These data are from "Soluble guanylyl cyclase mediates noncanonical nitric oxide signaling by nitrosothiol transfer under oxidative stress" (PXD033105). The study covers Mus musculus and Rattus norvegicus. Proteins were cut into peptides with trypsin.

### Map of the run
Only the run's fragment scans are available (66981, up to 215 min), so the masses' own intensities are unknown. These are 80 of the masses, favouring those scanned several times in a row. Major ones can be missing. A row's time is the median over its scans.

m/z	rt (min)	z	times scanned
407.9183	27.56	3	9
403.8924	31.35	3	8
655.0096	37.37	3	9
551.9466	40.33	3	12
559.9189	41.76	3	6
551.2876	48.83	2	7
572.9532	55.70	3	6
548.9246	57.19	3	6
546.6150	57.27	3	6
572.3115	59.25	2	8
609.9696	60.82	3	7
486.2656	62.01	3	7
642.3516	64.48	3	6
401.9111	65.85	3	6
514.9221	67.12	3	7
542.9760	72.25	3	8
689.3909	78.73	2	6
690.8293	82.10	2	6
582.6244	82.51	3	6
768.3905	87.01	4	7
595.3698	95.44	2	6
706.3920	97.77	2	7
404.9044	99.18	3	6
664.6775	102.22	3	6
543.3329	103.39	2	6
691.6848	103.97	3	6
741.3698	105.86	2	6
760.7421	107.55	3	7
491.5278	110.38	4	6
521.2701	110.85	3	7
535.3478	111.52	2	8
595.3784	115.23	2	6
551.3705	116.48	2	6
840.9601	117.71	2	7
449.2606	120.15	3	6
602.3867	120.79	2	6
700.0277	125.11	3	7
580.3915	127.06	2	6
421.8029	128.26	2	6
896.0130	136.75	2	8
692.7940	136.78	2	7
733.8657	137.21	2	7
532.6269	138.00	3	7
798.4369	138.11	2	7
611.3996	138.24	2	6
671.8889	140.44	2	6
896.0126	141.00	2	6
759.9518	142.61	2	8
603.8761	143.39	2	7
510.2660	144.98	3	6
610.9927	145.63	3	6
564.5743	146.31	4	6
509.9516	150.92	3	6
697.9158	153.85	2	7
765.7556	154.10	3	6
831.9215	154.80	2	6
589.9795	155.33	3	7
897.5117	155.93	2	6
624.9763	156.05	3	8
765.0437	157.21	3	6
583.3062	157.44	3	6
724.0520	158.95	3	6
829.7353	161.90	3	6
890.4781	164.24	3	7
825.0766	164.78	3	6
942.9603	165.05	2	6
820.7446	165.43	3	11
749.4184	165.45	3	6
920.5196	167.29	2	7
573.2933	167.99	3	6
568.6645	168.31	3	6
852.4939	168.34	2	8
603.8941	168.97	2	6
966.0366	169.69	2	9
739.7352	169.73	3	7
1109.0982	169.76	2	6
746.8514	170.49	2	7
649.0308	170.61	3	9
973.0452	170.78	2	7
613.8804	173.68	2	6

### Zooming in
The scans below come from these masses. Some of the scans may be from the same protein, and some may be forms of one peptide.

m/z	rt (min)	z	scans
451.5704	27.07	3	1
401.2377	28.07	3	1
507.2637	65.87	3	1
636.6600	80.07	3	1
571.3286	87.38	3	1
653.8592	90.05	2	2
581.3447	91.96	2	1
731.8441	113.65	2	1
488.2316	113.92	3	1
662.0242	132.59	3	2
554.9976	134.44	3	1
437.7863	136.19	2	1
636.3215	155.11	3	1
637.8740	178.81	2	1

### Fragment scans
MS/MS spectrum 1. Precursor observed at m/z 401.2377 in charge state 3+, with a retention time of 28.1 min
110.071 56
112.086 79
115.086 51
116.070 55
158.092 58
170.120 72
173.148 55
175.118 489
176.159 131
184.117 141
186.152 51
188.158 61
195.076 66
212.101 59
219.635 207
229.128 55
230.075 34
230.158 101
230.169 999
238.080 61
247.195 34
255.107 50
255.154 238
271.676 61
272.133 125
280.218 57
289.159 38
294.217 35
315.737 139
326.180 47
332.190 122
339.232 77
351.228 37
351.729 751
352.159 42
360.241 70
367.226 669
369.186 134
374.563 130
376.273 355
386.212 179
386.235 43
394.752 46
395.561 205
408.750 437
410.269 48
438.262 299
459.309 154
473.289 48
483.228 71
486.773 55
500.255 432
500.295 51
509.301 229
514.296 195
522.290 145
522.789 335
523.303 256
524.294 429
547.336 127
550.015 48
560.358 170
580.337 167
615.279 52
Peak assignments: none made
Peptide matches: no peptide assigned

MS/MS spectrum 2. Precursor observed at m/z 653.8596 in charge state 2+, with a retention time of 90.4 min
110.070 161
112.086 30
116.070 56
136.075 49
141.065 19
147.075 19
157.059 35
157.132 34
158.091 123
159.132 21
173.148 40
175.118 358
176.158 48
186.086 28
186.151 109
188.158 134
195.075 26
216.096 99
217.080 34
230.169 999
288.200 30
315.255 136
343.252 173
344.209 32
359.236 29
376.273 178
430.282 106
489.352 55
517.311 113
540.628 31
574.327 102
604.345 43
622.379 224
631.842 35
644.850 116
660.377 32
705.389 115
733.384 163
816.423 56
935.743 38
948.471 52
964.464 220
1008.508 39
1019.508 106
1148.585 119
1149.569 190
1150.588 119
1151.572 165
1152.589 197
Peak assignments:
mz,ion
175.12,y1+ +R
288.20,y2+ +L
359.24,y3+ +A
574.33,y5+ +TN
964.46,y9+
343.25,b1+ +(+229.16)-L
430.28,b2+ +S
517.31,b3+ +S
604.35,b4+ +S
733.38,b5+ +E
948.47,b7+ +TN
1019.51,b8+ +A
158.09,y1-NH3+
816.42,b6-H2O+
315.26,a1+
705.39,a5+
644.85,precursor-H2O++
112.09,imm(R-NH3)
230.17,whole tag
Peptide matches:
- (+229.16)-LSSSETNALR (confident, 99%)

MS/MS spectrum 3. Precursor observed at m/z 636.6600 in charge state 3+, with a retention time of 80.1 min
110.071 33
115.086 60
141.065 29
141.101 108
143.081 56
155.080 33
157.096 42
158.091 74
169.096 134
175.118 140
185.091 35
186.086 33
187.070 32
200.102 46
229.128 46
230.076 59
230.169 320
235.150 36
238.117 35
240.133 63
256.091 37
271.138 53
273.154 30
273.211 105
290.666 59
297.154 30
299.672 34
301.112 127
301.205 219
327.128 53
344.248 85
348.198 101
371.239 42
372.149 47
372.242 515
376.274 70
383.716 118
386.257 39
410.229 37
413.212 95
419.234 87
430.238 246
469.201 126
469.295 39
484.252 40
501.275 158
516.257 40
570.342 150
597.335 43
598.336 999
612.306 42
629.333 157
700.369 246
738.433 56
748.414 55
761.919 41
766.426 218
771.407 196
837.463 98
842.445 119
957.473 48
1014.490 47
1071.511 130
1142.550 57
Peak assignments:
mz,ion
175.12,y1+ +R
430.24,y4+ +PSA
501.28,y5+ +A
629.33,y6+ +Q
700.37,y7+ +A
771.41,y8+ +A
842.45,y9+ +A
957.47,y10+ +D
1014.49,y11+ +G
1071.51,y12+ +G
1142.55,y13+ +A
301.21,b1+ +(+229.16)-A
372.24,b2+ +A
469.30,b3+ +P
598.34,b4+ +E
766.43,b6+ +PA
837.46,b7+ +A
158.09,y1-NH3+
229.13,y2-NH3+
413.21,y4-NH3+
484.25,y5-NH3+
612.31,y6-NH3+
748.41,b6-H2O+
273.21,a1+
344.25,a2+
570.34,a4+
738.43,a6+
115.09,int. AA-CO
141.10,int. AP-CO
143.08,int. AA
157.10,int. PS-CO
169.10,int. AP
185.09,int. PS
186.09,int. AGG
187.07,int. DA
200.10,int. AQ
230.08,int. GGD
240.13,int. PAA
271.14,int. AAQ
297.15,int. QAP
301.11,int. AGGD
469.20,int. PAAGGD
230.17,whole tag
Peptide matches:
- (+229.16)-AAPEPAAGGDAAAQAPSAR (confident, 99%)

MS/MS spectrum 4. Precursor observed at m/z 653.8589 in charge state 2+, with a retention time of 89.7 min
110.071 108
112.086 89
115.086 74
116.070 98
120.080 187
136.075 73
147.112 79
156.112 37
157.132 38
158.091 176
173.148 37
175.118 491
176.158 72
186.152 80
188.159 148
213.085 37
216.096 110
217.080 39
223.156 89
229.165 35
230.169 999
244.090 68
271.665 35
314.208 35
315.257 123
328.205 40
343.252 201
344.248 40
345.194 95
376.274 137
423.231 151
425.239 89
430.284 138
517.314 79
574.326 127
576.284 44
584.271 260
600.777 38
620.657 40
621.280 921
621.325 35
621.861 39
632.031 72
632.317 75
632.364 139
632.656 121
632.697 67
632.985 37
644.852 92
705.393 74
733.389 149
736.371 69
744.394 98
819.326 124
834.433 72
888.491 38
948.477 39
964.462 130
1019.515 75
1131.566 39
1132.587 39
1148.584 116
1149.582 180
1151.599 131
Same precursor as scan 2. Recurring here: scan 2's b2+, b3+, b5+, b7+, b8+, y1+, y5+ and y9+.
Peak assignments:
mz,ion
175.12,y1+ +R
574.33,y5+
964.46,y9+
343.25,b1+ +(+229.16)-L
430.28,b2+ +S
517.31,b3+ +S
733.39,b5+ +SE
834.43,b6+ +T
948.48,b7+ +N
1019.52,b8+ +A
1132.59,b9+ +L
158.09,y1-NH3+
315.26,a1+
705.39,a5+
644.85,precursor-H2O++
112.09,imm(R-NH3)
230.17,whole tag
Peptide matches:
- (+229.16)-LSSSETNALR (confident, 99%)

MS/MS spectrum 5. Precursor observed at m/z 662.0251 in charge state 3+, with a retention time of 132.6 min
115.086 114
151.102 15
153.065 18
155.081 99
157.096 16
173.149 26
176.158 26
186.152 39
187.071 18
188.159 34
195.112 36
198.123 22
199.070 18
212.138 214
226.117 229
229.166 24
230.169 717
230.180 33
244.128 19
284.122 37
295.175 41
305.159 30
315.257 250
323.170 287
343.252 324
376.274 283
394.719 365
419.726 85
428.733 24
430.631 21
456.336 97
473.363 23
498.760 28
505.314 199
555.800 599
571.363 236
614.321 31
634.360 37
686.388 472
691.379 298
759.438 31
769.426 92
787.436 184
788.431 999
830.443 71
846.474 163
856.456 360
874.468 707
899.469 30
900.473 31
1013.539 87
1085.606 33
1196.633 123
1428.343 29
Peak assignments:
mz,ion
376.27,y1+ +K(+229.16)
505.31,y2+ +E
634.36,y3+ +E
691.38,y4+ +G
788.43,y5+ +P
394.72,y5++
1013.54,y7+ +PQ
555.80,y8++ +P
343.25,b1+ +(+229.16)-I
456.34,b2+ +L
571.36,b3+ +D
686.39,b4+ +D
787.44,b5+ +T
874.47,b6+ +S
1196.63,b9+ +PPQ
899.47,y6-NH3+
498.76,y7-NH3++
769.43,b5-H2O+
856.46,b6-H2O+
315.26,a1+
759.44,a5+
846.47,a6+
155.08,int. PG
187.07,int. GE
195.11,int. PP
198.12,int. PQ-CO
226.12,int. PQ
284.12,int. PGE
323.17,int. PPQ
230.17,whole tag
900.47,y6-NH3+ isotope
Peptide matches:
- (+229.16)-ILDDTSPPQPGEEK(+229.16) (confident, 99%)

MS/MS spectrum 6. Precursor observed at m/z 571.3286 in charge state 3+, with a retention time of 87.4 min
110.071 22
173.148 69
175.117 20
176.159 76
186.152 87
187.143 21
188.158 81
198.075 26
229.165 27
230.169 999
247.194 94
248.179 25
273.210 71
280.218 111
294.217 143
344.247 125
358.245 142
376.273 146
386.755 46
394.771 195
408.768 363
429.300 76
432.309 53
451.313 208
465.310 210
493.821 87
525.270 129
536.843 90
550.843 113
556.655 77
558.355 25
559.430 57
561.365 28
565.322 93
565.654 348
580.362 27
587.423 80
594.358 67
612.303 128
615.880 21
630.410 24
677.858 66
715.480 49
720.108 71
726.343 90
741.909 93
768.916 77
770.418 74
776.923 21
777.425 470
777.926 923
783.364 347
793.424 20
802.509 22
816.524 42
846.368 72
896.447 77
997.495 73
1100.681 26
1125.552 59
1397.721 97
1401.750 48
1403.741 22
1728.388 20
Peak assignments:
mz,ion
376.27,y1+ +K(+229.16)
525.27,y2+ +C(+45.99)
612.30,y3+ +S
726.34,y4+ +N
783.36,y5+ +G
896.45,y6+ +I
997.50,y7+ +T
1125.55,y8+ +Q
587.42,b1+ +(+229.16)-K(+229.16)
294.22,b1++
715.48,b2+ +Q
358.25,b2++
816.52,b3+ +T
408.77,b3++
465.31,b4++ +I
493.82,b5++ +G
1100.68,b6+ +N
550.84,b6++
594.36,b7++ +S
559.43,a1+
565.32,precursor-H2O+++
565.65,precursor-NH3+++
230.17,whole tag
Peptide matches:
- (+229.16)-K(+229.16)QTIGNSC(+45.99)K(+229.16) (confident, 99%)

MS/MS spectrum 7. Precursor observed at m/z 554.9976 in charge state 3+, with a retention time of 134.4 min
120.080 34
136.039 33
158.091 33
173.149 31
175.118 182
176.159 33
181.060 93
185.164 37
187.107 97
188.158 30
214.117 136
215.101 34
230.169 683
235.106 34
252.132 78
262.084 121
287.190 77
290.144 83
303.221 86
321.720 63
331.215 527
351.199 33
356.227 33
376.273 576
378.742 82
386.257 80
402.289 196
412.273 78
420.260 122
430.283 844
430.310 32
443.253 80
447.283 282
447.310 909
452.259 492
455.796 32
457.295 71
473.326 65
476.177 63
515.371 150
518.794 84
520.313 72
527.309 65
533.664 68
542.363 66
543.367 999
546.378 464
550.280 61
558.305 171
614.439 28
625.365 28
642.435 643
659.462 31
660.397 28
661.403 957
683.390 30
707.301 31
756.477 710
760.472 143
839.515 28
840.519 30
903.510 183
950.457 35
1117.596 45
Peak assignments:
mz,ion
376.27,y1+ +K(+229.16)
447.31,y2+ +A
546.38,y3+ +V
661.40,y4+ +D
760.47,y5+ +V
331.22,b1+ +(+229.16)-T
430.28,b2+ +V
543.37,b3+ +I
642.44,b4+ +V
756.48,b5+ +N
903.51,b6+ +M(+15.99)
1117.60,b8+ +VD
412.27,b2-H2O+
839.52,b6-CH4SO+
303.22,a1+
402.29,a2+
515.37,a3+
614.44,a4+
533.66,precursor-CH4SO+++
187.11,int. VD-CO
214.12,int. VN
215.10,int. VD
262.08,int. NM(+15.99)
476.18,int. NM(+15.99)VD
230.17,whole tag
840.52,b6-CH4SO+ isotope
Peptide matches:
- (+229.16)-TVIVNM(+15.99)VDVAK(+229.16) (confident, 99%)

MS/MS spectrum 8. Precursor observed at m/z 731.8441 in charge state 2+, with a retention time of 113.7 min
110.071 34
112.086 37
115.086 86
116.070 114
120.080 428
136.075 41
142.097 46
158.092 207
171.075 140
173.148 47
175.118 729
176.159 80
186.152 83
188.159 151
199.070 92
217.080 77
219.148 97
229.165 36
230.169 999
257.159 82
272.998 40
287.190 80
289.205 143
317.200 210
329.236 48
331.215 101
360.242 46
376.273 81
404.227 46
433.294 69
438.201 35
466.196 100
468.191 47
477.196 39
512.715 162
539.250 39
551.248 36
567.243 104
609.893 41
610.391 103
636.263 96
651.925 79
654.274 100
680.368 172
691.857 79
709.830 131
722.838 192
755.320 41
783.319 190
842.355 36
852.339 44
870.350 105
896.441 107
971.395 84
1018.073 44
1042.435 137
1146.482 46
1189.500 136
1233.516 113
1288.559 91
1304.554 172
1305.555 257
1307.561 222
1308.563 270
Peak assignments:
mz,ion
175.12,y1+ +R
680.37,y6+
896.44,y8+ +SE
1146.48,y10+ +C(+45.99)T
317.20,b1+ +(+229.16)-S
466.20,b2+ +C(+45.99)
567.24,b3+ +T
654.27,b4+ +S
783.32,b5+ +E
870.35,b6+ +S
971.40,b7+ +T
1042.44,b8+ +A
1189.50,b9+ +F
1288.56,b10+ +V
158.09,y1-NH3+
257.16,y2-NH3+
404.23,y3-NH3+
636.26,b4-H2O+
852.34,b6-H2O+
289.21,a1+
438.20,a2+
539.25,a3+
755.32,a5+
842.36,a6+
722.84,precursor-H2O++
199.07,int. SE-H2O
217.08,int. SE
112.09,imm(R-NH3)
120.08,imm(F)
230.17,whole tag
Peptide matches:
- (+229.16)-SC(+45.99)TSESTAFVR (confident, 99%)

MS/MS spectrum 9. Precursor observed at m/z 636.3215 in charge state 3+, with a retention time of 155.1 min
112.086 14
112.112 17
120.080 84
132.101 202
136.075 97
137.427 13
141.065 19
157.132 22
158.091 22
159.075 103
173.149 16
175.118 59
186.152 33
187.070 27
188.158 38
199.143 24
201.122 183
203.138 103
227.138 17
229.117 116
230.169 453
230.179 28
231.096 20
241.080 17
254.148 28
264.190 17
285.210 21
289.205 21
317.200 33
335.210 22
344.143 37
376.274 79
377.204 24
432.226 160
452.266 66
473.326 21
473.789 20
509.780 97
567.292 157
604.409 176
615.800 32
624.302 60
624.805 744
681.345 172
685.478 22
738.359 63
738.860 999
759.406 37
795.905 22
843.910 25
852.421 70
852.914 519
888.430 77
Peak assignments:
mz,ion
132.10,y1+ +I
203.14,y2+ +A
317.20,b1+ +(+229.16)-S
432.23,b2+ +D
452.27,b4++ +NK(+229.16)
509.78,b5++ +D
567.29,b6++ +D
624.81,b7++ +D
681.35,b8++ +I
738.86,b9++ +D
852.91,b11++ +ID
888.43,b12++ +A
615.80,b7-H2O++
843.91,b11-H2O++
289.21,a1+
159.08,int. DA-CO
187.07,int. DA
201.12,int. DI-CO
229.12,int. DI
344.14,int. DDI
230.17,whole tag
Peptide matches:
- (+229.16)-SDNK(+229.16)DDDIDIDAI (confident, 99%)

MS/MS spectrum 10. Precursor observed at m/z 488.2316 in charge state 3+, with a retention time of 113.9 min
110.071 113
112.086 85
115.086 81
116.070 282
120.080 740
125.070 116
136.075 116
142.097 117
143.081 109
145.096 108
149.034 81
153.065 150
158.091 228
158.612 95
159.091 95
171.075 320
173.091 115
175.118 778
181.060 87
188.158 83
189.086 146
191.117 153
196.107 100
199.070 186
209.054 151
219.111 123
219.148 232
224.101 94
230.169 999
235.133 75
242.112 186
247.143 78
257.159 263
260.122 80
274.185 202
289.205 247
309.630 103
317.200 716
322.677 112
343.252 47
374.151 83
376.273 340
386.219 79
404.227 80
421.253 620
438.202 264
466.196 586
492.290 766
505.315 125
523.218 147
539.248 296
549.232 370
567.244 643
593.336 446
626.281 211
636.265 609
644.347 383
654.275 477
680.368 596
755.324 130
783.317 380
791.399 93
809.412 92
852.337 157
The same neutral mass as scan 8, at another charge and at about the same time. Shared peaks include that scan's b1+, b2+, b3+, b4+, b5+, y1+ and y6+.
Peak assignments:
mz,ion
175.12,y1+ +R
274.19,y2+ +V
421.25,y3+ +F
492.29,y4+ +A
593.34,y5+ +T
680.37,y6+ +S
809.41,y7+ +E
317.20,b1+ +(+229.16)-S
466.20,b2+ +C(+45.99)
567.24,b3+ +T
654.28,b4+ +S
783.32,b5+ +E
158.09,y1-NH3+
257.16,y2-NH3+
404.23,y3-NH3+
791.40,y7-H2O+
549.23,b3-H2O+
636.27,b4-H2O+
852.34,b6-H2O+
289.21,a1+
438.20,a2+
539.25,a3+
626.28,a4+
755.32,a5+
145.10,int. TA-CO
171.08,int. TS-H2O
173.09,int. TA
189.09,int. TS
191.12,int. AF-CO
219.11,int. AF
219.15,int. FV-CO
242.11,int. STA-H2O
247.14,int. FV
260.12,int. STA
112.09,imm(R-NH3)
120.08,imm(F)
230.17,whole tag
Peptide matches:
- (+229.16)-SC(+45.99)TSESTAFVR (confident, 99%)

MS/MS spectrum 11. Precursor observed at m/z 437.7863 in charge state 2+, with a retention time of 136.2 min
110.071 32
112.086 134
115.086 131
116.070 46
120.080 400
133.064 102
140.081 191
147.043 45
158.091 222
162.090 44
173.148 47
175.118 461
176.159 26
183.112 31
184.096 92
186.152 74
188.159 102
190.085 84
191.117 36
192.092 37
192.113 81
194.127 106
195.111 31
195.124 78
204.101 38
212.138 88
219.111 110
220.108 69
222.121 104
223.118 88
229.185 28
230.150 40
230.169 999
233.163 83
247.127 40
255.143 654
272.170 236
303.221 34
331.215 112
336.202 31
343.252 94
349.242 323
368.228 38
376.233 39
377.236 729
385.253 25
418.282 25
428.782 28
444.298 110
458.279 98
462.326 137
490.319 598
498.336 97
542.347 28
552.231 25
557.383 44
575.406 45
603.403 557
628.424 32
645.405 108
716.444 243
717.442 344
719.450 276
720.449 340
Peak assignments: none made
Peptide matches: not identified

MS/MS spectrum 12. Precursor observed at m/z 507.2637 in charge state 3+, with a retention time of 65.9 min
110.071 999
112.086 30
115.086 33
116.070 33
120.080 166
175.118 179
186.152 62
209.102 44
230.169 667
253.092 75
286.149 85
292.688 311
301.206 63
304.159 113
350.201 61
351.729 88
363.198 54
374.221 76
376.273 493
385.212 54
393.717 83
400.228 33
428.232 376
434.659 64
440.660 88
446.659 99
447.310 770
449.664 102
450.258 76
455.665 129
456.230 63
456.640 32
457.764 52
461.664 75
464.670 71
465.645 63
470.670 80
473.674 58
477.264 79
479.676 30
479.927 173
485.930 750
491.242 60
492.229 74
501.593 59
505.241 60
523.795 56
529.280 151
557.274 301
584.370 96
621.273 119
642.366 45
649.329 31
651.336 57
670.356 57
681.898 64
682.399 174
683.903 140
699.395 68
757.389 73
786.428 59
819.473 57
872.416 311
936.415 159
Peak assignments:
mz,ion
376.27,y1+ +K(+229.16)
447.31,y2+ +A
584.37,y3+ +H
292.69,y3++
699.40,y4+ +D
350.20,y4++
786.43,y5+ +S
393.72,y5++
450.26,y6++ +I
492.23,b2+ +(+229.16)-M(+15.99)D
621.27,b3+ +E
936.42,b6+ +ISD
428.23,b2-CH4SO+
557.27,b3-CH4SO+
670.36,b4-CH4SO+
757.39,b5-CH4SO+
872.42,b6-CH4SO+
485.93,precursor-CH4SO+++
110.07,imm(H)
230.17,whole tag
Peptide matches:
- (+229.16)-M(+15.99)DEISDHAK(+229.16) (confident, 99%)

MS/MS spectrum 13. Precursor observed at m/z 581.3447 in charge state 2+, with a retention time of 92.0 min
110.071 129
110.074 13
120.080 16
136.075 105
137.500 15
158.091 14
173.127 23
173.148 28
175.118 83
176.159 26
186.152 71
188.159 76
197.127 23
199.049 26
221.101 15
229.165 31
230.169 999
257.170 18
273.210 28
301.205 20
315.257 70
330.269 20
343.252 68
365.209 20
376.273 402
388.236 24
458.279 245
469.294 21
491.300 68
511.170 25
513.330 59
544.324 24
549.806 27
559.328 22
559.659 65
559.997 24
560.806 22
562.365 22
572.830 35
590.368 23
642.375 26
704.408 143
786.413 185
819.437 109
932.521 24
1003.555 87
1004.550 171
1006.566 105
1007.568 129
Peak assignments: none made
Peptide matches: none found

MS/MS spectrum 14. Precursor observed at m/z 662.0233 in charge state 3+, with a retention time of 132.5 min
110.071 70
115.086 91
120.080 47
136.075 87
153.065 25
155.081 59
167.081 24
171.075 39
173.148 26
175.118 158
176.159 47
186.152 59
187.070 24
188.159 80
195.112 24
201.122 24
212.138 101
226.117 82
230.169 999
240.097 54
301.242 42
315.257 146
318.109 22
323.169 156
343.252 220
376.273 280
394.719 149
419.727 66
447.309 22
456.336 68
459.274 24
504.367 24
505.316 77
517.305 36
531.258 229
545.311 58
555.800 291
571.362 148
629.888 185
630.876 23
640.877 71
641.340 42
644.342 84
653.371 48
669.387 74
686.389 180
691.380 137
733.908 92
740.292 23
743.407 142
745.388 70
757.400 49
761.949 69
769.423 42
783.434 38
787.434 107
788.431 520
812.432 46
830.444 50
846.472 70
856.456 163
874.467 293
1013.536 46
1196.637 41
The same precursor as scan 5 and at about the same time. The peaks in common include scan 5's b9+, y1+, y2+, y4+, y5+, y5++, y7+ and y8++.
Peak assignments:
mz,ion
376.27,y1+ +K(+229.16)
505.32,y2+ +E
691.38,y4+ +GE
788.43,y5+ +P
394.72,y5++
1013.54,y7+ +PQ
555.80,y8++ +P
343.25,b1+ +(+229.16)-I
456.34,b2+ +L
571.36,b3+ +D
686.39,b4+ +D
787.43,b5+ +T
874.47,b6+ +S
1196.64,b9+ +PPQ
769.42,b5-H2O+
856.46,b6-H2O+
315.26,a1+
846.47,a6+
155.08,int. PG
187.07,int. GE
195.11,int. PP
226.12,int. PQ
323.17,int. PPQ
230.17,whole tag
Peptide matches:
- (+229.16)-ILDDTSPPQPGEEK(+229.16) (confident, 99%)

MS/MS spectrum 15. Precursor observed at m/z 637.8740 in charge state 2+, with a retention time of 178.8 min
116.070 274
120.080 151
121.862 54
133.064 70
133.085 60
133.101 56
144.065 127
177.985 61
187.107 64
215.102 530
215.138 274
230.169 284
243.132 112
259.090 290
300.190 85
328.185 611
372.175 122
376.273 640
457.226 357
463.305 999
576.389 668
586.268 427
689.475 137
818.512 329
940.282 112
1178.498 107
Peak assignments:
mz,ion
376.27,y1+ +K(+229.16)
463.31,y2+ +S
576.39,y3+ +L
689.48,y4+ +I
586.27,b4+
230.17,whole tag
Peptide matches:
- (+42.01)-M(+15.99)LPWILSK(+229.16) (doubtful, 25%)

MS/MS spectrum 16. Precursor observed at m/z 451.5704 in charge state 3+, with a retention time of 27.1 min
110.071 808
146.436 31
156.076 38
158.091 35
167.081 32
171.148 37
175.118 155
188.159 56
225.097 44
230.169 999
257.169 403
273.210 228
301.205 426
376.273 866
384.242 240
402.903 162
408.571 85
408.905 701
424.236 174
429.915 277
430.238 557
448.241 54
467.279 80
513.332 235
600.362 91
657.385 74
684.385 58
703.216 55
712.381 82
Peak assignments:
mz,ion
376.27,y1+ +K(+229.16)
513.33,y2+ +H
257.17,y2++
600.36,y3+ +S
657.39,y4+ +G
301.21,b1+ +(+229.16)-A
448.24,b2+ +M(+15.99)
384.24,b2-CH4SO+
273.21,a1+
430.24,precursor-CH4SO+++
225.10,int. SH
110.07,imm(H)
230.17,whole tag
Peptide matches:
- (+229.16)-AM(+15.99)M(+15.99)TGSHK(+229.16) (confident, 99%)

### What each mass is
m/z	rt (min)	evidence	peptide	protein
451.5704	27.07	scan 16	(+229.16)-AM(+15.99)M(+15.99)TGSHK(+229.16)	Cpt1b
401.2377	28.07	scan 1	unlabelled	-
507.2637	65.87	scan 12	(+229.16)-M(+15.99)DEISDHAK(+229.16)	Eif5
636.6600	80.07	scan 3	(+229.16)-AAPEPAAGGDAAAQAPSAR	Crls1
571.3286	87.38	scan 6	(+229.16)-K(+229.16)QTIGNSC(+45.99)K(+229.16)	Eif5
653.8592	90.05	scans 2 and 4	(+229.16)-LSSSETNALR	Cpt1b
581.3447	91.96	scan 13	unlabelled	-
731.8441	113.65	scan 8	(+229.16)-SC(+45.99)TSESTAFVR	Cpt1b
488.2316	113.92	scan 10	(+229.16)-SC(+45.99)TSESTAFVR	Cpt1b
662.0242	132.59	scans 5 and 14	(+229.16)-ILDDTSPPQPGEEK(+229.16)	Cpt1b
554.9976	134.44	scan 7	(+229.16)-TVIVNM(+15.99)VDVAK(+229.16)	Eif5
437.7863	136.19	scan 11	unlabelled	-
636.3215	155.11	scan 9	(+229.16)-SDNK(+229.16)DDDIDIDAI	Eif5
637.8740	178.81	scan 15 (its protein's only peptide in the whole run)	(+42.01)-M(+15.99)LPWILSK(+229.16) (only a guess)	Actg1-ps9, if the peptide is right (rests on one peptide)

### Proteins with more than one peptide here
- Scans 2, 4, 5, 8, 10, 14 and 16: 4 peptides of Carnitine O-palmitoyltransferase 1, muscle isoform (Cpt1b, Q63704, Rattus norvegicus). These scans cover residues 367-380, 607-625 and 740-749 of its 772 residues.
- Scans 6, 7, 9 and 12: 4 peptides of Eukaryotic translation initiation factor 5 (Eif5, Q07205, Rattus norvegicus). These scans cover residues 34-44, 115-123, 214-222 and 417-429 of its 429 residues.